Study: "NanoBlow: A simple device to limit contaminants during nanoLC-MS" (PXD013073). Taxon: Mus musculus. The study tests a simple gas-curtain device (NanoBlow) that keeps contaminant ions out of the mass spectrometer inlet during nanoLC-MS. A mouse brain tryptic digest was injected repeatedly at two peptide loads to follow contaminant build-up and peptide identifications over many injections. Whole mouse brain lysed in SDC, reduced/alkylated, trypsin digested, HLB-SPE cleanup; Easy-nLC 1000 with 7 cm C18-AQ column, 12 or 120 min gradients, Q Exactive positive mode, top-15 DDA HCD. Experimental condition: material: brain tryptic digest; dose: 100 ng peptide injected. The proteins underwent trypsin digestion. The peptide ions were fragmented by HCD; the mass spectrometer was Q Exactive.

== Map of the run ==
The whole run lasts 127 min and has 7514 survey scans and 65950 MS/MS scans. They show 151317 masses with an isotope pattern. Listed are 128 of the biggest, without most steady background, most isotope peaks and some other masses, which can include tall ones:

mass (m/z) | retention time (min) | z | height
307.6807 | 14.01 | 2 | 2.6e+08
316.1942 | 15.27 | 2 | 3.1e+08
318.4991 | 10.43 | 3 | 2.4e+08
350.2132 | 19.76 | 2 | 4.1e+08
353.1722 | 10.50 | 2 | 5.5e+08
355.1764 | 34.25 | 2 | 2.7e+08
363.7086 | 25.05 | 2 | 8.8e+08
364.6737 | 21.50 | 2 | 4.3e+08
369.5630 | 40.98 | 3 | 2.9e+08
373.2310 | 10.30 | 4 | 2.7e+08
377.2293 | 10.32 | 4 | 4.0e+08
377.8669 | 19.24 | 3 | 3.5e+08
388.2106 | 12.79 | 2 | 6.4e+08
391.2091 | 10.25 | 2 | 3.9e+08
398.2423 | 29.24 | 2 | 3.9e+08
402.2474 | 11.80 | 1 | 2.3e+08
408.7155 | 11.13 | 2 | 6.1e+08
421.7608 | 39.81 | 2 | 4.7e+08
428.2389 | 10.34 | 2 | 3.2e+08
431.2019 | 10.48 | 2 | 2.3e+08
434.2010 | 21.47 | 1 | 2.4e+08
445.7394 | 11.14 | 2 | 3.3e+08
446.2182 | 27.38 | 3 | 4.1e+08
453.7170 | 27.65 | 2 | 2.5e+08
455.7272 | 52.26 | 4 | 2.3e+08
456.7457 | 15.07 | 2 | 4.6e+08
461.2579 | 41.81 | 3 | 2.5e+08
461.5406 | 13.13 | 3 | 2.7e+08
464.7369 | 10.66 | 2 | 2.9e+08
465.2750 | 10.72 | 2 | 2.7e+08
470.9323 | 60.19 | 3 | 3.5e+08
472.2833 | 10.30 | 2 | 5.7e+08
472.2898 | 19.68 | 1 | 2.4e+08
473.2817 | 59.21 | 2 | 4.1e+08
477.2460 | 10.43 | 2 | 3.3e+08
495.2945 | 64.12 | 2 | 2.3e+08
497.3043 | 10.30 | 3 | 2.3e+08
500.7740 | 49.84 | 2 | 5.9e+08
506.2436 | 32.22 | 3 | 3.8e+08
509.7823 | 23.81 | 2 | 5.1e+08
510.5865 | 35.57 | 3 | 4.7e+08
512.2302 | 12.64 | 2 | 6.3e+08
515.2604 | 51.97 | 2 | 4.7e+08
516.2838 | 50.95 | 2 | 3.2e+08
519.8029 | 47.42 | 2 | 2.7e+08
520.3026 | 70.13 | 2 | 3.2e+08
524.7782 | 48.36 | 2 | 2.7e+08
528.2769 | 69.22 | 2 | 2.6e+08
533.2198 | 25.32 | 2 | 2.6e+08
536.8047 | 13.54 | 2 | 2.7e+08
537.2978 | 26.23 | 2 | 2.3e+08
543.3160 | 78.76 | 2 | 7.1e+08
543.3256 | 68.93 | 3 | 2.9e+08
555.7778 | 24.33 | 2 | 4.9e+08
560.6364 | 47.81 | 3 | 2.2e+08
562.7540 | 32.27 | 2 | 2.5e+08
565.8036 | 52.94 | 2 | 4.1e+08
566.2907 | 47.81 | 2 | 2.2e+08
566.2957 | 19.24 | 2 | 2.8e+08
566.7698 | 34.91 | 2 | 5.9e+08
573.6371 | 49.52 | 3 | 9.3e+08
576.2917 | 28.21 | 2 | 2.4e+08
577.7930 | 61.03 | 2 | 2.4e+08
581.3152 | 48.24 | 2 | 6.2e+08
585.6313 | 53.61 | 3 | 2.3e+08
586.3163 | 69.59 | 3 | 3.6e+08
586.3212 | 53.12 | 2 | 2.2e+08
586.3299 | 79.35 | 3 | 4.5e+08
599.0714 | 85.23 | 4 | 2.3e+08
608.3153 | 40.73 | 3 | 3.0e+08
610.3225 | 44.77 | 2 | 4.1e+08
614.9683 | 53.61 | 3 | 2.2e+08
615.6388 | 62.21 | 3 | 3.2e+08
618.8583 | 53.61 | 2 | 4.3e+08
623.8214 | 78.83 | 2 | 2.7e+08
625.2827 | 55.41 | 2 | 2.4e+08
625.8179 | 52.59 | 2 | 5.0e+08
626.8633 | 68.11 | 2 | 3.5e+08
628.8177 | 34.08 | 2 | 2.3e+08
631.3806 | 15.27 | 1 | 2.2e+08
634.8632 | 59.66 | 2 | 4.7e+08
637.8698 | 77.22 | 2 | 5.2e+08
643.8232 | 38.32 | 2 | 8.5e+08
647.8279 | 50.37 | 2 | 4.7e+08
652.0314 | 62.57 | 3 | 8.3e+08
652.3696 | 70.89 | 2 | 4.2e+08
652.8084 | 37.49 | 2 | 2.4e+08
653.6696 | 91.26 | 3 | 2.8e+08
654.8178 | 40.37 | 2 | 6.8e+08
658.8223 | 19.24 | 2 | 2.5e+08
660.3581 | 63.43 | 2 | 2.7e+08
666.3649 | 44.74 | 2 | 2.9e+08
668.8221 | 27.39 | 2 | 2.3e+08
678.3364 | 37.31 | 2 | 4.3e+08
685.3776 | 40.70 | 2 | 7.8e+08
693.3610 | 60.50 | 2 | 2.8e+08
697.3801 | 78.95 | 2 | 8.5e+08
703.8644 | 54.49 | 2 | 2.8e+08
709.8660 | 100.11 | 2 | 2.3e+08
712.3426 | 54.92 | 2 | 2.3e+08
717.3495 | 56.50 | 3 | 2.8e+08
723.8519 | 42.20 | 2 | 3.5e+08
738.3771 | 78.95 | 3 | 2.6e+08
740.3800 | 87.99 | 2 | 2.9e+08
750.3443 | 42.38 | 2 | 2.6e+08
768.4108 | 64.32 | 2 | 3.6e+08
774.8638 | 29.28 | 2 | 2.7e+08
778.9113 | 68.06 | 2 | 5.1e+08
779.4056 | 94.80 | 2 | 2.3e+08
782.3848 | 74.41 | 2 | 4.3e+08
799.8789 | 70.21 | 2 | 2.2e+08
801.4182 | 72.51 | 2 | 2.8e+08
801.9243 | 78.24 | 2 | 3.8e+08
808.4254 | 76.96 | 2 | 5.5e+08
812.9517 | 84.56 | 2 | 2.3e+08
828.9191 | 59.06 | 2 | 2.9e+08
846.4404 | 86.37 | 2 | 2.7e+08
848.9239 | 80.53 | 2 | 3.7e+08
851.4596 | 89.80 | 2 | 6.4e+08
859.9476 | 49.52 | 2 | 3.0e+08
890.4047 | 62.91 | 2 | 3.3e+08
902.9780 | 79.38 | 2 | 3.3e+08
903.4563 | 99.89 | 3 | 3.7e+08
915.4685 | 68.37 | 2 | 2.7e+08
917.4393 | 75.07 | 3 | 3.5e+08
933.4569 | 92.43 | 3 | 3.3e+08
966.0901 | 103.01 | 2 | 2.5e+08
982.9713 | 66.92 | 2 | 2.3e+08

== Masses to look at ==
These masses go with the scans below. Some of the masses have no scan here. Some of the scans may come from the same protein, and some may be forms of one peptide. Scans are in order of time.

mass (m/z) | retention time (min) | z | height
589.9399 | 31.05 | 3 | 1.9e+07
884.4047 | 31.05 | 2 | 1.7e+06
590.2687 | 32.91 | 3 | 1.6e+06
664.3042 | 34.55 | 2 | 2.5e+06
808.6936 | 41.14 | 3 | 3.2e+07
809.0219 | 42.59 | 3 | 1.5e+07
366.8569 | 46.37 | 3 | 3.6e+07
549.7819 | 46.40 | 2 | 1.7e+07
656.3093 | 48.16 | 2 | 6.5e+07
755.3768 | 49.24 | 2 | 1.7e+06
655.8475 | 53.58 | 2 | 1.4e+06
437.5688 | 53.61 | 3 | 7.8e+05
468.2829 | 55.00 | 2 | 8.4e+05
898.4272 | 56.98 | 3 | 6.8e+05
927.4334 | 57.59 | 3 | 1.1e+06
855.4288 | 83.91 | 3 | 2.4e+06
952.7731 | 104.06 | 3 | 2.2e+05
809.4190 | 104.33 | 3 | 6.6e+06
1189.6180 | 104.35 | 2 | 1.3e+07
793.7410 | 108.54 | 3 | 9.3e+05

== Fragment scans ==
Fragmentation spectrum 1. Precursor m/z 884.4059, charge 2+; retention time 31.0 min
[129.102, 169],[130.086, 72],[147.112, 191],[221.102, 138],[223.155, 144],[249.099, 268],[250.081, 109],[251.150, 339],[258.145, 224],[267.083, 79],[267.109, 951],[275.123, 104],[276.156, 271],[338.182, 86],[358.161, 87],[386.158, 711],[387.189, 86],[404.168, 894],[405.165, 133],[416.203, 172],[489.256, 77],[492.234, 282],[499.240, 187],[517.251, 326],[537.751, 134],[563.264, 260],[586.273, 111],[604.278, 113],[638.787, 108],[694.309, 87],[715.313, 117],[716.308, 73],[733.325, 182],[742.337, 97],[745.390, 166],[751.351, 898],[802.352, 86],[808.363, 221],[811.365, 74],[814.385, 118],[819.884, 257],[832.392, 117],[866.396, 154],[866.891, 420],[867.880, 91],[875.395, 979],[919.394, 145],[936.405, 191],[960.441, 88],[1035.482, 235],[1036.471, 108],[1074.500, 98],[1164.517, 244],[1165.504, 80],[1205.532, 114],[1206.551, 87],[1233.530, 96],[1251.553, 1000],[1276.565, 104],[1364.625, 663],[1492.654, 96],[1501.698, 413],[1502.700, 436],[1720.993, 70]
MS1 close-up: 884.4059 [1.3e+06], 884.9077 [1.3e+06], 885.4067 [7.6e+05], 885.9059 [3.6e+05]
Call: EHHLSEVQNMASEEK
Match confidence: 99%
Alternatives: none close
Peak labels: 147.112 -> y1, 276.156 -> y2, 492.234 -> y4, 563.264 -> y5, 694.309 -> y6, 808.363 -> y7, 936.405 -> y8, 1035.482 -> y9, 1164.517 -> y10, 1251.553 -> y11, 1364.625 -> y12, 1501.698 -> y13, 751.351 -> y13^2, 819.884 -> y14^2, 267.109 -> b2, 404.168 -> b3, 517.251 -> b4, 604.278 -> b5, 733.325 -> b6, 832.392 -> b7, 960.441 -> b8, 1074.500 -> b9, 537.751 -> b9^2, 1205.532 -> b10, 1276.565 -> b11, 638.787 -> b11^2, 1492.654 -> b13, 811.365 -> b14^2, 129.102 -> y1-18, 130.086 -> y1-17, 258.145 -> y2-18, 387.189 -> y3-18, 919.394 -> y8-17, 1233.530 -> y11-18, 742.337 -> y13-18^2, 249.099 -> b2-18, 386.158 -> b3-18, 499.240 -> b4-18, 586.273 -> b5-18, 715.313 -> b6-18, 814.385 -> b7-18, 802.352 -> b14-18^2, 489.256 -> a4, 875.395 -> precursor-18^2, 223.155 -> int HL-28, 251.150 -> int HL, 275.123 -> int HH, 338.182 -> int HLS, 1502.700 -> y13 iso1

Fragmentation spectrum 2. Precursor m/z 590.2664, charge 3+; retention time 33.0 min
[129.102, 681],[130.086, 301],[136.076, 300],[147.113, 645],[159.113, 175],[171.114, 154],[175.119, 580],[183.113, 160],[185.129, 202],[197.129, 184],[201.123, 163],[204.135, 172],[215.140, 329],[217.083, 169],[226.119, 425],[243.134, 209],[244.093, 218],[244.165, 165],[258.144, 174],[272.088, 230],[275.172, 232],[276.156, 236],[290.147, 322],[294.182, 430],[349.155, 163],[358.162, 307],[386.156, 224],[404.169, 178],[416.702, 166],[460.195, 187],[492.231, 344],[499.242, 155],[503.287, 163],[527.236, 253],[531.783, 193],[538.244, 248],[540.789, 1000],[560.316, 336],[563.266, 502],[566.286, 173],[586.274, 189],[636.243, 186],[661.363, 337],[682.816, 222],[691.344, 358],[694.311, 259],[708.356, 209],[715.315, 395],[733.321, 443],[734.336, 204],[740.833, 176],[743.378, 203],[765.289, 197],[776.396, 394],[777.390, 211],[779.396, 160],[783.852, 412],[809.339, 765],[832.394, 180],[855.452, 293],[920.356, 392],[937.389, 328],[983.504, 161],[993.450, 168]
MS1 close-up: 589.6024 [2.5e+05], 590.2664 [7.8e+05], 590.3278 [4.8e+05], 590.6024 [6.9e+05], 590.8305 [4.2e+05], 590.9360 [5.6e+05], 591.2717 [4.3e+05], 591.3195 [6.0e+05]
Against scan 1, the neutral mass is about 0.98 Da heavier. The peaks in common include scan 1's b3, b6, b7, y1, y2, y4, y5 and y6. Moved by the same mass, divided by the ion's charge: scan 1's b9^2 to 538.244, y7 to 809.339, y8 to 937.389.
Call: EHHLSEVQN[Deamidated]MASEEK
Match confidence: 98%
Alternatives: none close
Peak labels: 147.113 -> y1, 276.156 -> y2, 492.231 -> y4, 563.266 -> y5, 694.311 -> y6, 809.339 -> y7, 937.389 -> y8, 404.169 -> b3, 733.321 -> b6, 832.394 -> b7, 416.702 -> b7^2, 538.244 -> b9^2, 129.102 -> y1-18, 130.086 -> y1-17, 258.144 -> y2-18, 920.356 -> y8-17, 460.195 -> y8-18^2, 386.156 -> b3-18, 499.242 -> b4-18, 586.274 -> b5-18, 715.315 -> b6-18, 358.162 -> b6-18^2

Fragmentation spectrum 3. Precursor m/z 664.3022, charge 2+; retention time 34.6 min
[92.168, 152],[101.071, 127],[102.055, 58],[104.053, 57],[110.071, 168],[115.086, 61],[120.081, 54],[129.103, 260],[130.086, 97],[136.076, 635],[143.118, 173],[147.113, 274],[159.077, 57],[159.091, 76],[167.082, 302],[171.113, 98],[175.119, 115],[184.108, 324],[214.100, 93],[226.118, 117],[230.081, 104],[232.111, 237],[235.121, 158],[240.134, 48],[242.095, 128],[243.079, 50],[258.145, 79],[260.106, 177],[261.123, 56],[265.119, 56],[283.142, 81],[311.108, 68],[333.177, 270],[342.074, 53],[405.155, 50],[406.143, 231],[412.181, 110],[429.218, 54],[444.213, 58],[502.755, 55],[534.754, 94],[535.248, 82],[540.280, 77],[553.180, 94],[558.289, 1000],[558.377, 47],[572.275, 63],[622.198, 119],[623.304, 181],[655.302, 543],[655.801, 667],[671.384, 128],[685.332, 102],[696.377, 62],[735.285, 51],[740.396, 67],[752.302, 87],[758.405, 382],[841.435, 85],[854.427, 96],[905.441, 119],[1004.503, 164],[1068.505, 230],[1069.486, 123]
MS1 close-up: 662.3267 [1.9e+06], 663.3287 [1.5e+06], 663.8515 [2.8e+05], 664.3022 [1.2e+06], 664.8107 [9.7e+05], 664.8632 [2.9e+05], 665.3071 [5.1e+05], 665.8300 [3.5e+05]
Call: QMYM[Oxidation]SLPQGEK
Match confidence: 99%
Alternatives: none close
Peak labels: 147.113 -> y1, 333.177 -> y3, 558.289 -> y5, 758.405 -> y7, 905.441 -> y8, 1068.505 -> y9, 534.754 -> y9^2, 260.106 -> b2, 129.103 -> y1-18, 130.086 -> y1-17, 258.145 -> y2-18, 444.213 -> y4-17, 540.280 -> y5-18, 740.396 -> y7-18, 1004.503 -> y9-64, 502.755 -> y9-64^2, 242.095 -> b2-18, 243.079 -> b2-17, 406.143 -> b3-17, 553.180 -> b4-17, 101.071 -> a1, 232.111 -> a2, 655.302 -> precursor-18^2, 226.118 -> int PQ, 283.142 -> int PQG, 311.108 -> int YM[Oxidation], 412.181 -> int PQGE, 102.055 -> imm(E), 104.053 -> imm(M), 136.076 -> imm(Y), 655.801 -> precursor-18^2 iso1

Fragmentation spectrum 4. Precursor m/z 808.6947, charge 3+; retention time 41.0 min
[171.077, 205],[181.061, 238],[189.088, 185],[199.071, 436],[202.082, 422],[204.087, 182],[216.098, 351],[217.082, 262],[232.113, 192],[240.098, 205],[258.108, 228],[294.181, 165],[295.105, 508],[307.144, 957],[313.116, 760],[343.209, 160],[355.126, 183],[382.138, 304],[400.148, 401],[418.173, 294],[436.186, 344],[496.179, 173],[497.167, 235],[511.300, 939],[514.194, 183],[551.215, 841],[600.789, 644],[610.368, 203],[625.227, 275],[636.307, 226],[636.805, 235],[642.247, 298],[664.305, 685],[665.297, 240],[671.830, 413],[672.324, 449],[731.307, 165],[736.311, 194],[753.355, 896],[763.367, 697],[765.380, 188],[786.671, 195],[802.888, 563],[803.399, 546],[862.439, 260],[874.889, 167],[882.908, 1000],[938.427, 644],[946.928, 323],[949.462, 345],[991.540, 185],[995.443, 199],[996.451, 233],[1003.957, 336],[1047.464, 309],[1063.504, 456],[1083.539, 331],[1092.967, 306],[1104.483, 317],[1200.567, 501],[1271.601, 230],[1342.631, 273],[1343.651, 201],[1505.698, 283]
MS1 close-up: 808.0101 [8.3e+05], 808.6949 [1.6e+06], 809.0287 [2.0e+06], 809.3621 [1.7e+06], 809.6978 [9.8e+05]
Call: ESNSNQC[Carbamidomethyl]VYAAHNSVVIDEC[Carbamidomethyl]K
Match confidence: 99%
Alternatives: none close
Peak labels: 307.144 -> y2, 436.186 -> y3, 551.215 -> y4, 664.305 -> y5, 763.367 -> y6, 862.439 -> y7, 949.462 -> y8, 1063.504 -> y9, 1200.567 -> y10, 600.789 -> y10^2, 1271.601 -> y11, 636.307 -> y11^2, 1342.631 -> y12, 671.830 -> y12^2, 1505.698 -> y13, 753.355 -> y13^2, 802.888 -> y14^2, 882.908 -> y15^2, 946.928 -> y16^2, 1003.957 -> y17^2, 1047.464 -> y18^2, 1104.483 -> y19^2, 217.082 -> b2, 418.173 -> y3-18, 938.427 -> y16-17^2, 995.443 -> y17-17^2, 199.071 -> b2-18, 313.116 -> b3-18, 400.148 -> b4-18, 514.194 -> b5-18, 642.247 -> b6-18, 189.088 -> a2, 202.082 -> int SN, 636.805 -> y11^2 iso1

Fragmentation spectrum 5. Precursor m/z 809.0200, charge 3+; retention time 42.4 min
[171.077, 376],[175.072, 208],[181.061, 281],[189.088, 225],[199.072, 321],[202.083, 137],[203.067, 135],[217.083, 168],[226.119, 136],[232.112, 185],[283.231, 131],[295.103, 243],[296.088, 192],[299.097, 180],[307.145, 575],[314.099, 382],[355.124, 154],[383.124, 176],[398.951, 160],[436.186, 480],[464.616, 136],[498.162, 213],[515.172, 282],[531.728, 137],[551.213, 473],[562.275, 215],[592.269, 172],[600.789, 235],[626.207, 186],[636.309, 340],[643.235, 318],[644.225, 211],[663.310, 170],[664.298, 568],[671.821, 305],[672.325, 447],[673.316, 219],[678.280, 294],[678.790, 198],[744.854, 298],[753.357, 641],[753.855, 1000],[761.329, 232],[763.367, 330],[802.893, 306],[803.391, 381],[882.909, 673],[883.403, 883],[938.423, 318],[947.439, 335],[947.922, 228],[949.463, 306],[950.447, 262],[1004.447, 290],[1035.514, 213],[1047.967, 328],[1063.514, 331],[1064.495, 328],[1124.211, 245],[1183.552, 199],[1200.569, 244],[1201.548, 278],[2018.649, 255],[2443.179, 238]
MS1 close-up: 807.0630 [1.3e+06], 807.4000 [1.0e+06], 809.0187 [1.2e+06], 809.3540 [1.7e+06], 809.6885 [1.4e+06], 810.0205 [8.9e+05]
Call: ESNSN[Deamidated]QC[Carbamidomethyl]VYAAHNSVVIDEC[Carbamidomethyl]K
Match confidence: 45%
Alternatives: ESNSNQ[Deamidated]C[Carbamidomethyl]VYAAHNSVVIDEC[Carbamidomethyl]K, 45%; ESN[Deamidated]SNQC[Carbamidomethyl]VYAAHNSVVIDEC[Carbamidomethyl]K, 5%
These differ only in where the modification sits.
Peak labels (first sequence): 307.145 -> y2, 436.186 -> y3, 551.213 -> y4, 664.298 -> y5, 763.367 -> y6, 949.463 -> y8, 1063.514 -> y9, 1200.569 -> y10, 600.789 -> y10^2, 636.309 -> y11^2, 671.821 -> y12^2, 753.357 -> y13^2, 802.893 -> y14^2, 882.909 -> y15^2, 1004.447 -> y17^2, 1047.967 -> y18^2, 217.083 -> b2, 1183.552 -> y10-17, 592.269 -> y10-17^2, 663.310 -> y12-17^2, 938.423 -> y16-17^2, 199.072 -> b2-18, 314.099 -> b3-17, 515.172 -> b5-18, 643.235 -> b6-18, 644.225 -> b6-17, 189.088 -> a2, 175.072 -> int SN[Deamidated]-28, 202.083 -> int SN, 203.067 -> int SN[Deamidated], 672.325 -> y12^2 iso1, 753.855 -> y13^2 iso1, 803.391 -> y14^2 iso1, 883.403 -> y15^2 iso1

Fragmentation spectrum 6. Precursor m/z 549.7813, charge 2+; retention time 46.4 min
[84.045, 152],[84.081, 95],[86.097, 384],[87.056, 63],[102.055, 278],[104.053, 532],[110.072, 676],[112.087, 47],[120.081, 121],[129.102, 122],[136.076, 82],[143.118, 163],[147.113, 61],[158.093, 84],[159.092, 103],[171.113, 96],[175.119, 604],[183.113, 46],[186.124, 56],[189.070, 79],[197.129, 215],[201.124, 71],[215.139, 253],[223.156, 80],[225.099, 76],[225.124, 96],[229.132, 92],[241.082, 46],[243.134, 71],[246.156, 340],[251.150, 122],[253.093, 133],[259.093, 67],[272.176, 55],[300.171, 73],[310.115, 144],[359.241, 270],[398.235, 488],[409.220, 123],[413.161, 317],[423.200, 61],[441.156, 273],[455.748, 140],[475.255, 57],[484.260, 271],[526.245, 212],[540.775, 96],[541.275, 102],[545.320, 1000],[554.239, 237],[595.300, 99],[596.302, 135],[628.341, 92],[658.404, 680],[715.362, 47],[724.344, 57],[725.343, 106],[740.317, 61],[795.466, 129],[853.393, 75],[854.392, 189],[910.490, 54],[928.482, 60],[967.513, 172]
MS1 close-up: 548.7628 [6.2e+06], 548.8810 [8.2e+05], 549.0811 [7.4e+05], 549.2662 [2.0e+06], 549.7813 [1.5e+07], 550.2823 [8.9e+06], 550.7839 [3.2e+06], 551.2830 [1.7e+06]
Call: MGDHLWIAR
Match confidence: 99%
Alternatives: none close
Peak labels: 175.119 -> y1, 246.156 -> y2, 359.241 -> y3, 545.320 -> y4, 658.404 -> y5, 795.466 -> y6, 398.235 -> y6^2, 910.490 -> y7, 455.748 -> y7^2, 967.513 -> y8, 484.260 -> y8^2, 189.070 -> b2, 441.156 -> b4, 554.239 -> b5, 740.317 -> b6, 158.093 -> y1-17, 229.132 -> y2-17, 475.255 -> y8-18^2, 413.161 -> a4, 526.245 -> a5, 540.775 -> precursor-18^2, 223.156 -> int HL-28, 225.099 -> int DH-28, 251.150 -> int HL, 253.093 -> int DH, 272.176 -> int LW-28, 300.171 -> int LW, 310.115 -> int GDH, 423.200 -> int GDHL, 86.097 -> imm(L/I), 104.053 -> imm(M), 110.072 -> imm(H), 112.087 -> imm(R-17), 159.092 -> imm(W), 541.275 -> precursor-18^2 iso1

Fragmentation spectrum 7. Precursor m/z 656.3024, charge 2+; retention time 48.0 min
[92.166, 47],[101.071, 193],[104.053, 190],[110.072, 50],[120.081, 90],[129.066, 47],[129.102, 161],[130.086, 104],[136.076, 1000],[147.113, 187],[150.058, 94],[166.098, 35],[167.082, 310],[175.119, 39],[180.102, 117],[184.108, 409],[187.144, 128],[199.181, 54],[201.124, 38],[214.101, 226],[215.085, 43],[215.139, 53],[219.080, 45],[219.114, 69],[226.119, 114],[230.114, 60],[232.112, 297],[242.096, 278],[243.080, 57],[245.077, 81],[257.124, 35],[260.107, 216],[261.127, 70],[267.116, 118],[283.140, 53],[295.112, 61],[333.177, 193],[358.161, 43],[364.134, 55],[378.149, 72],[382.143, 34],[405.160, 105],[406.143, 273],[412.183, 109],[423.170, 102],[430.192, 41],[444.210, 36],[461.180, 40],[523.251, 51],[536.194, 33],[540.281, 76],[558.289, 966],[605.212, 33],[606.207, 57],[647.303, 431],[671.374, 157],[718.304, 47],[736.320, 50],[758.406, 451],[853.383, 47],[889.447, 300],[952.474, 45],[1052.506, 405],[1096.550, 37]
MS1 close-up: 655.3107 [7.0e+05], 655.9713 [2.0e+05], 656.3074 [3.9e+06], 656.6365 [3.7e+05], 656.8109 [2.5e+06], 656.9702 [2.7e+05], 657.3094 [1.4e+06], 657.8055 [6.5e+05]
Compared with scan 3, the neutral mass is about 16.00 Da lighter. The peaks in common include that scan's b2, y1, y3, y5 and y7. Shifted by that mass: scan 3's y8 to 889.447, y9 to 1052.506.
Call: QMYMSLPQGEK
Match confidence: 90%
Alternatives: none close
Peak labels: 147.113 -> y1, 333.177 -> y3, 558.289 -> y5, 671.374 -> y6, 758.406 -> y7, 889.447 -> y8, 1052.506 -> y9, 260.107 -> b2, 423.170 -> b3, 129.102 -> y1-18, 130.086 -> y1-17, 444.210 -> y4-17, 540.281 -> y5-18, 242.096 -> b2-18, 243.080 -> b2-17, 405.160 -> b3-18, 406.143 -> b3-17, 736.320 -> b6-18, 101.071 -> a1, 232.112 -> a2, 647.303 -> precursor-18^2, 201.124 -> int SL, 219.080 -> int MS, 226.119 -> int PQ, 267.116 -> int MY-28, 283.140 -> int PQG, 295.112 -> int MY, 364.134 -> int YMS-18, 382.143 -> int YMS, 412.183 -> int PQGE, 104.053 -> imm(M), 136.076 -> imm(Y)

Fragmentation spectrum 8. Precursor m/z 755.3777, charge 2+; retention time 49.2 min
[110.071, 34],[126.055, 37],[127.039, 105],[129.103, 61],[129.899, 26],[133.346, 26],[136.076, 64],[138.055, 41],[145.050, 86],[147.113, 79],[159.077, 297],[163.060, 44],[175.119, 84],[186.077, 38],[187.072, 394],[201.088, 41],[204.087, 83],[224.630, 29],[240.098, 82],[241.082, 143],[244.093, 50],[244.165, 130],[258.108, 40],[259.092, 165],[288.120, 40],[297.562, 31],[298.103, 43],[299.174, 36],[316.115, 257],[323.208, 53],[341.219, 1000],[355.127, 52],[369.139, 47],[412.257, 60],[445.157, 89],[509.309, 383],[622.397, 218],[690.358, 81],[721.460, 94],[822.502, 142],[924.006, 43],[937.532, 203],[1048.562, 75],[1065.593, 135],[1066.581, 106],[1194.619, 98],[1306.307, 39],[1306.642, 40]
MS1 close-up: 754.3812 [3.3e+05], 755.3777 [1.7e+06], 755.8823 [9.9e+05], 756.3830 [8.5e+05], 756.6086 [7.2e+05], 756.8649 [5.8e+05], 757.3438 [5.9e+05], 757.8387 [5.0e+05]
Call: DAEEQDTVLPAPPK
Match confidence: 99%
Alternatives: none close
Peak labels: 147.113 -> y1, 244.165 -> y2, 341.219 -> y3, 412.257 -> y4, 509.309 -> y5, 622.397 -> y6, 721.460 -> y7, 822.502 -> y8, 937.532 -> y9, 1065.593 -> y10, 187.072 -> b2, 316.115 -> b3, 445.157 -> b4, 129.103 -> y1-18, 323.208 -> y3-18, 1048.562 -> y10-17, 1306.642 -> y12-17, 298.103 -> b3-18, 159.077 -> a2, 288.120 -> a3, 201.088 -> int AE, 240.098 -> int EQ-18, 241.082 -> int EE-18, 244.093 -> int QD, 258.108 -> int EQ, 259.092 -> int EE

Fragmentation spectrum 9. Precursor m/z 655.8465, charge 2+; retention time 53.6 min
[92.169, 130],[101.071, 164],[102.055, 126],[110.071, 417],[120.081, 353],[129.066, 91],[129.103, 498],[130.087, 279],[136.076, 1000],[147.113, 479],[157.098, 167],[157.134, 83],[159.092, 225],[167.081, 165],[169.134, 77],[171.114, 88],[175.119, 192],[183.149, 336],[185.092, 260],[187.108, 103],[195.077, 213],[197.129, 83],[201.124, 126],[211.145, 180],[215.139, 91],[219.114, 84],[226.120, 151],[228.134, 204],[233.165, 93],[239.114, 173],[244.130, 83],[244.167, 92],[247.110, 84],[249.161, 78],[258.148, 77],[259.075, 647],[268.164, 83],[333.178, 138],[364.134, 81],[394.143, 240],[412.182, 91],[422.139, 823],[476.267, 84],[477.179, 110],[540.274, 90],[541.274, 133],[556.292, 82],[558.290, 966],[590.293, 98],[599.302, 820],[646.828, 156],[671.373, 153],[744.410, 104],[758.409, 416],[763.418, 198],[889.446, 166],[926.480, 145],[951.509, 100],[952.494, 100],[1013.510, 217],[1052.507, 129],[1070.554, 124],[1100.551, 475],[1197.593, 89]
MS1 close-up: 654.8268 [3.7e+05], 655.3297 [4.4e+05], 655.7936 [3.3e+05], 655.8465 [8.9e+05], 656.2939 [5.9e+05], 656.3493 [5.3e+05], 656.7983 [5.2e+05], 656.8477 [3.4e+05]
Call: LPSSYSSLTLDK
Match confidence: 99%
Alternatives: none close
Peak labels: 147.113 -> y1, 476.267 -> y4, 763.418 -> y7, 926.480 -> y8, 1013.510 -> y9, 1100.551 -> y10, 1197.593 -> y11, 599.302 -> y11^2, 211.145 -> b2, 129.103 -> y1-18, 130.087 -> y1-17, 244.130 -> y2-18, 590.293 -> y11-18^2, 183.149 -> a2, 646.828 -> precursor-18^2, 136.076 -> imm(Y)

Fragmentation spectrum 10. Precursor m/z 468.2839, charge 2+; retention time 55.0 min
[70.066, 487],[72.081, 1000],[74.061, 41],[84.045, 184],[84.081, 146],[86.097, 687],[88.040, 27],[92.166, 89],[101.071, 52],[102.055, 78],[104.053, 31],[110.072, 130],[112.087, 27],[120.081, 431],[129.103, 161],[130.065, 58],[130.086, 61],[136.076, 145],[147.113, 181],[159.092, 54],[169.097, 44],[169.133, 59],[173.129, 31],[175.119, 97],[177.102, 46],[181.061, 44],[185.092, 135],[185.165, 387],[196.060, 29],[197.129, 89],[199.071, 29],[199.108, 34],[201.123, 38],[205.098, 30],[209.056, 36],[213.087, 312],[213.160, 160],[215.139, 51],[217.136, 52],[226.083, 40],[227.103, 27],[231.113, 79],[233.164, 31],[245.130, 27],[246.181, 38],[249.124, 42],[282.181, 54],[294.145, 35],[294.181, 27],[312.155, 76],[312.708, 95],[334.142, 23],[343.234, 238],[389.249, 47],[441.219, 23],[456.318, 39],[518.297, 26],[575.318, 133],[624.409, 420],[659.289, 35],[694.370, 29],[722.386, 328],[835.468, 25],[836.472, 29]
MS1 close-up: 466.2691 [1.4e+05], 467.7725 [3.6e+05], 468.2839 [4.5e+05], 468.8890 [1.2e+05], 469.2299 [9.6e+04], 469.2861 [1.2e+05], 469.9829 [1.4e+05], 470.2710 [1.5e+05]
Call: DPVPALPVK
Match confidence: 99%
Alternatives: none close
Peak labels: 147.113 -> y1, 246.181 -> y2, 343.234 -> y3, 456.318 -> y4, 624.409 -> y6, 312.708 -> y6^2, 213.087 -> b2, 312.155 -> b3, 129.103 -> y1-18, 130.086 -> y1-17, 294.145 -> b3-18, 575.318 -> b6-18, 88.040 -> a1, 185.092 -> a2, 169.097 -> int PA, 169.133 -> int PV-28, 197.129 -> int PV, 282.181 -> int PAL, 294.181 -> int PVP, 70.066 -> imm(P), 72.081 -> imm(V), 84.081 -> imm(K-17), 86.097 -> imm(L/I)

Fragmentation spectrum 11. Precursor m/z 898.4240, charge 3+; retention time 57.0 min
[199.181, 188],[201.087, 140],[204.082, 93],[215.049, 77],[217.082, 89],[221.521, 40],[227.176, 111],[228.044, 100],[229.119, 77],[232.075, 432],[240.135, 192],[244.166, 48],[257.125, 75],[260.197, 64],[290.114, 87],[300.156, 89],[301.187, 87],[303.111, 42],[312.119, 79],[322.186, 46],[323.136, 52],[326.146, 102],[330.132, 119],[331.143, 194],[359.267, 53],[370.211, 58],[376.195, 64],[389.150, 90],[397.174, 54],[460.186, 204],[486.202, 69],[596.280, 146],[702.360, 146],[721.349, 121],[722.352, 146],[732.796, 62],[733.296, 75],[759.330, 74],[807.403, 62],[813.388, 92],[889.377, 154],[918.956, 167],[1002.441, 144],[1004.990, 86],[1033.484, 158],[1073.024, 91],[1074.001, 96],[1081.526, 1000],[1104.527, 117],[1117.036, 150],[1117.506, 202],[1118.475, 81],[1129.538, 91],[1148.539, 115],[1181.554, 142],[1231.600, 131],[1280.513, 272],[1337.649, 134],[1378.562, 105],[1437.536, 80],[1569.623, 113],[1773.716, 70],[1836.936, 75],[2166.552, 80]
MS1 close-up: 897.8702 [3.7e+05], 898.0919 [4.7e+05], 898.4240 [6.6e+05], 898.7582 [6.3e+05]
Call: AC[Carbamidomethyl]VEAPGGNPIC[Carbamidomethyl]SLHDQGAGGNGNVLK at M+1
Match confidence: 90%
Alternatives: none close
Peak labels: 260.197 -> y2, 359.267 -> y3, 918.956 -> y18^2, 1081.526 -> y22^2, 1117.036 -> y23^2, 1181.554 -> y24^2, 232.075 -> b2, 331.143 -> b3, 460.186 -> b4, 204.082 -> a2, 257.125 -> int QGA, 300.156 -> int VEA, 326.146 -> int PGGN, 389.150 -> int C[Carbamidomethyl]VE

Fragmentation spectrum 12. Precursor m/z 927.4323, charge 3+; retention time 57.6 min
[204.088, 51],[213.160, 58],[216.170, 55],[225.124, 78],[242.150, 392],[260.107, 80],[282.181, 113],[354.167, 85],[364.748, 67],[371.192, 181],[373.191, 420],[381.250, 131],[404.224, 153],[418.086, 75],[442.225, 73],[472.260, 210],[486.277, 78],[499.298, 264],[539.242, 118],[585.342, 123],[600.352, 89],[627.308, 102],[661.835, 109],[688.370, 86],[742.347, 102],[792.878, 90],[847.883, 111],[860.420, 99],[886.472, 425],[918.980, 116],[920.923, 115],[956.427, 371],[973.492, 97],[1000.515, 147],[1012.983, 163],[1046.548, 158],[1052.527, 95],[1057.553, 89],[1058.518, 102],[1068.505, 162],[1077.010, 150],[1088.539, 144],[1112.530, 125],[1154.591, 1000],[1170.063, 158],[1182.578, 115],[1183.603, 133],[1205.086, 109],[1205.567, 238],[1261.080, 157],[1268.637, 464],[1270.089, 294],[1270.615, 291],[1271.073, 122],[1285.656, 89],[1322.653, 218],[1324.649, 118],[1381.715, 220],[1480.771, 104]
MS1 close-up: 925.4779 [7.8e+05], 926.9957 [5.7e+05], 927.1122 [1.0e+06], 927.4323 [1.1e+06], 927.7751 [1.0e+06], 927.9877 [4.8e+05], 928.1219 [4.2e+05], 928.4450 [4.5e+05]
Call: LQEAN[Deamidated]AQLAEQTC[Carbamidomethyl]PHDLEMTPVQR
Match confidence: 70%
Alternatives: LQEANAQLAEQTC[Carbamidomethyl]PHDLEMTPVQR at M+1, 30%
A deamidated peptide is hard to tell from a heavier isotope of the unmodified one.
Peak labels (first sequence): 499.298 -> y4, 600.352 -> y5, 860.420 -> y7, 1088.539 -> y9, 1322.653 -> y11, 661.835 -> y11^2, 920.923 -> y15^2, 956.427 -> y16^2, 1012.983 -> y17^2, 1077.010 -> y18^2, 1112.530 -> y19^2, 1170.063 -> y20^2, 1205.567 -> y21^2, 1270.089 -> y22^2, 242.150 -> b2, 371.192 -> b3, 442.225 -> b4, 847.883 -> y14-17^2, 1068.505 -> y18-17^2, 1261.080 -> y22-18^2, 225.124 -> b2-17, 354.167 -> b3-17, 539.242 -> b5-18

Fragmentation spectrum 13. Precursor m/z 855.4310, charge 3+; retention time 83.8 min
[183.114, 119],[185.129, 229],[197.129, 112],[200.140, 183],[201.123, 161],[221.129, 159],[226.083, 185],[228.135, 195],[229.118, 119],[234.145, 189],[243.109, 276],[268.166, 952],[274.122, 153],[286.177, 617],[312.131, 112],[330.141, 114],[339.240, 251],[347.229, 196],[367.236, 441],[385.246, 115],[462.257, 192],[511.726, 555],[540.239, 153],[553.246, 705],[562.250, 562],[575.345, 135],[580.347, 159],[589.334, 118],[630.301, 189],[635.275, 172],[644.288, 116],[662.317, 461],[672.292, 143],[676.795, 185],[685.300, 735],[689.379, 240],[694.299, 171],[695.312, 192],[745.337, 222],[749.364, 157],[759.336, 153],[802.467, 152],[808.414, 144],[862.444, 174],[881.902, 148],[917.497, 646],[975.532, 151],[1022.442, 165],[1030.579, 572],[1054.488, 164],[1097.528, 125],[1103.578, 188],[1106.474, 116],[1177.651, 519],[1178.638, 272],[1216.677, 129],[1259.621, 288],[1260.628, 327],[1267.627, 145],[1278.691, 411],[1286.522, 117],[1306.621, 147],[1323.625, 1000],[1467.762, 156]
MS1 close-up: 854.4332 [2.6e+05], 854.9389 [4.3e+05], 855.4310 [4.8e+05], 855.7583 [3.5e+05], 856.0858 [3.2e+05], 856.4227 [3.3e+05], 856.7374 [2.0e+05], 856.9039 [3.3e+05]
Call: NLQHHDYNTYTFLDLNLDLSK
Match confidence: 99%
Alternatives: none close
Peak labels: 234.145 -> y2, 347.229 -> y3, 462.257 -> y4, 575.345 -> y5, 689.379 -> y6, 802.467 -> y7, 917.497 -> y8, 1030.579 -> y9, 1177.651 -> y10, 589.334 -> y10^2, 1278.691 -> y11, 228.135 -> b2, 630.301 -> b5, 745.337 -> b6, 1022.442 -> b8, 511.726 -> b8^2, 562.250 -> b9^2, 694.299 -> b11^2, 881.902 -> b14^2, 1106.474 -> b9-17, 553.246 -> b9-18^2, 635.275 -> b10-17^2, 685.300 -> b11-18^2, 759.336 -> b12-17^2, 200.140 -> a2, 183.114 -> int LS-18, 201.123 -> int LS, 229.118 -> int LD
Likely also present: ALTVPELTQQMFDSK (2+, m/z 854.45): 185.129 -> b2, 286.177 -> b3, 385.246 -> b4, 1097.528 -> y9, 1323.625 -> y11

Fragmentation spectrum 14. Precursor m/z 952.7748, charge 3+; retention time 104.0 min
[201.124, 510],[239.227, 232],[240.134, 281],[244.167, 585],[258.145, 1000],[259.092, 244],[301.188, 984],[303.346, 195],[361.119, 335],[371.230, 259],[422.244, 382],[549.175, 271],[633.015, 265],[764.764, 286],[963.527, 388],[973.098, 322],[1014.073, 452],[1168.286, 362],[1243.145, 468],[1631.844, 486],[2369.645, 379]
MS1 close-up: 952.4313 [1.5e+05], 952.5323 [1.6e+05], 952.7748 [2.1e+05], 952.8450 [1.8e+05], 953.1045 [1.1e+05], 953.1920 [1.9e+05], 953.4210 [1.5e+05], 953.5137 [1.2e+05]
Call: no confident match

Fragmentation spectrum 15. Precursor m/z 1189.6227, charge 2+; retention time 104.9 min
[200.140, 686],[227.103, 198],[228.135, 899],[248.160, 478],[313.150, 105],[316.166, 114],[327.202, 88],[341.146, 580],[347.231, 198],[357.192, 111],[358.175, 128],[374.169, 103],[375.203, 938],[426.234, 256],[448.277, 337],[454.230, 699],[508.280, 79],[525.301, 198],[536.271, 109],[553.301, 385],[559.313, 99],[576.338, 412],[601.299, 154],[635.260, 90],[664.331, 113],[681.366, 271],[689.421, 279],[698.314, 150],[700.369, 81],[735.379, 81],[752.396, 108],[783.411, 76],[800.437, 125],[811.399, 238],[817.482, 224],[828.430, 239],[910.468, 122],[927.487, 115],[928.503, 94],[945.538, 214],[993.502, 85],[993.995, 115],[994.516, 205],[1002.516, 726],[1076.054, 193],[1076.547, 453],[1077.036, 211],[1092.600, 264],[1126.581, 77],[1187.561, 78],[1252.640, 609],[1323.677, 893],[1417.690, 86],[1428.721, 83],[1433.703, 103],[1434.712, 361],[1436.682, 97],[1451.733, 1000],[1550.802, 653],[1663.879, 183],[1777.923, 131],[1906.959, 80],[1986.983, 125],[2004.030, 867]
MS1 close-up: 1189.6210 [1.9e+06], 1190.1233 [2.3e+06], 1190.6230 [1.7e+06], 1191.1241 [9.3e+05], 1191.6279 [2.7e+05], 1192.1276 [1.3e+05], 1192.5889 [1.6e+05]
Call: NLFPENLVQAC[Carbamidomethyl]FQQIQTVTK
Match confidence: 99%
Alternatives: none close
Peak labels: 248.160 -> y2, 347.231 -> y3, 448.277 -> y4, 576.338 -> y5, 689.421 -> y6, 817.482 -> y7, 945.538 -> y8, 1092.600 -> y9, 1252.640 -> y10, 1323.677 -> y11, 1451.733 -> y12, 1550.802 -> y13, 1663.879 -> y14, 1777.923 -> y15, 1906.959 -> y16, 2004.030 -> y17, 1002.516 -> y17^2, 1076.054 -> y18^2, 228.135 -> b2, 375.203 -> b3, 601.299 -> b5, 828.430 -> b7, 927.487 -> b8, 1126.581 -> b10, 1433.703 -> b12, 559.313 -> y5-17, 928.503 -> y8-17, 1434.712 -> y12-17, 1986.983 -> y17-17, 993.502 -> y17-18^2, 993.995 -> y17-17^2, 357.192 -> b3-18, 358.175 -> b3-17, 698.314 -> b6-17, 811.399 -> b7-17, 910.468 -> b8-17, 200.140 -> a2, 800.437 -> a7, 227.103 -> int PE, 327.202 -> int NLV, 341.146 -> int PEN, 374.169 -> int FPE, 454.230 -> int PENL, 553.301 -> int PENLV, 1076.547 -> y18^2 iso1

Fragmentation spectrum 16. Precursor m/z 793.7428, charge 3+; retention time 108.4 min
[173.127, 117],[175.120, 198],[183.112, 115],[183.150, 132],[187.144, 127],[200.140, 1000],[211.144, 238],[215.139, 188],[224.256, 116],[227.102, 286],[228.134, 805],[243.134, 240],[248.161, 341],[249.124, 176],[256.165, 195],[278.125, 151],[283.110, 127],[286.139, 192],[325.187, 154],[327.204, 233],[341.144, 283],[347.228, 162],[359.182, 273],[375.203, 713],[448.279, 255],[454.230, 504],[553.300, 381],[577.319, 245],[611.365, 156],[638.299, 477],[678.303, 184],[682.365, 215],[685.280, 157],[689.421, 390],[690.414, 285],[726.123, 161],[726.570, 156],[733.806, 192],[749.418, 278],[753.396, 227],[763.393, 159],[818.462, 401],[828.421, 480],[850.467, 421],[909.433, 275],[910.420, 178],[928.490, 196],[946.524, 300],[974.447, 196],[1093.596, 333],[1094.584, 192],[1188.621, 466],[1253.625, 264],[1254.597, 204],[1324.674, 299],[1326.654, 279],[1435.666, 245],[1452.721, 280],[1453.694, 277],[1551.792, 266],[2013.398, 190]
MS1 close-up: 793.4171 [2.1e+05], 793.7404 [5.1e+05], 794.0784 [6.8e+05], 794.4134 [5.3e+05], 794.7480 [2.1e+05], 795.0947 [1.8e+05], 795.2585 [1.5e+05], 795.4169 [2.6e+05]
Compared with scan 15, the neutral mass is about 0.98 Da heavier. Shared peaks include that scan's b2, b3, b7, y2, y3 and y4. Moved by the same mass: that scan's y5 to 577.319, y7 to 818.462, y8 to 946.524, y9 to 1093.596, y10 to 1253.625.
Call: NLFPENLVQAC[Carbamidomethyl]FQQIQ[Deamidated]TVTK
Match confidence: 75%
Alternatives: NLFPENLVQAC[Carbamidomethyl]FQQ[Deamidated]IQTVTK, 20%
These differ only in where the modification sits.
Peak labels (first sequence): 248.161 -> y2, 347.228 -> y3, 448.279 -> y4, 577.319 -> y5, 690.414 -> y6, 818.462 -> y7, 946.524 -> y8, 1093.596 -> y9, 1253.625 -> y10, 1324.674 -> y11, 1452.721 -> y12, 1551.792 -> y13, 228.134 -> b2, 375.203 -> b3, 828.421 -> b7, 200.140 -> a2, 327.204 -> int NLV, 341.144 -> int PEN, 454.230 -> int PENL, 553.300 -> int PENLV

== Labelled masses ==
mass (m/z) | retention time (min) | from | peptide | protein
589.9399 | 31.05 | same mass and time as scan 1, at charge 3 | EHHLSEVQNMASEEK | Idh3b
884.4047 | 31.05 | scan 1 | EHHLSEVQNMASEEK | Idh3b
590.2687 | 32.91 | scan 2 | EHHLSEVQN[Deamidated]MASEEK | Idh3b
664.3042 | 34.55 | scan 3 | QMYM[Oxidation]SLPQGEK | Glul
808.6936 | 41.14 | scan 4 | ESNSNQC[Carbamidomethyl]VYAAHNSVVIDEC[Carbamidomethyl]K | Slc1a2
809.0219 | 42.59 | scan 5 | ESNSN[Deamidated]QC[Carbamidomethyl]VYAAHNSVVIDEC[Carbamidomethyl]K (site uncertain) | Slc1a2
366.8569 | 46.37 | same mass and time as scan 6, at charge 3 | MGDHLWIAR | Glul
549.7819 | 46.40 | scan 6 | MGDHLWIAR | Glul
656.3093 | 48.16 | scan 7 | QMYMSLPQGEK | Glul
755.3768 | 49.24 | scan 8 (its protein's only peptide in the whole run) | DAEEQDTVLPAPPK | Ccsap (rests on one peptide)
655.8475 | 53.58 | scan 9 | LPSSYSSLTLDK | Arhgap32
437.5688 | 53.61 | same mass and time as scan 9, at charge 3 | LPSSYSSLTLDK | Arhgap32
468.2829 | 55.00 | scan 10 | DPVPALPVK | Ndufaf4
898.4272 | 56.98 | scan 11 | AC[Carbamidomethyl]VEAPGGNPIC[Carbamidomethyl]SLHDQGAGGNGNVLK at M+1 | Pfas
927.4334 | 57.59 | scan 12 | LQEAN[Deamidated]AQLAEQTC[Carbamidomethyl]PHDLEMTPVQR (uncertain) | Llgl1
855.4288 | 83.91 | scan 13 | NLQHHDYNTYTFLDLNLDLSK | Ndufv3
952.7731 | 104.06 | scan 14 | not assigned | -
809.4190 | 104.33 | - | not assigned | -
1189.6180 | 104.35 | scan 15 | NLFPENLVQAC[Carbamidomethyl]FQQIQTVTK | Slc1a2
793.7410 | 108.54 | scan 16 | NLFPENLVQAC[Carbamidomethyl]FQQIQ[Deamidated]TVTK (site uncertain) | Slc1a2

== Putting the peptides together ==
- Scans 3, 6 and 7: 2 peptides of Glutamine synthetase (Glul, P15105). These scans cover residues 15-25 and 214-222 of its 373 residues.
- Scans 4, 5, 15 and 16: 2 peptides of Excitatory amino acid transporter 2 (Slc1a2, P43006). These scans cover residues 174-193 and 529-549 of its 572 residues.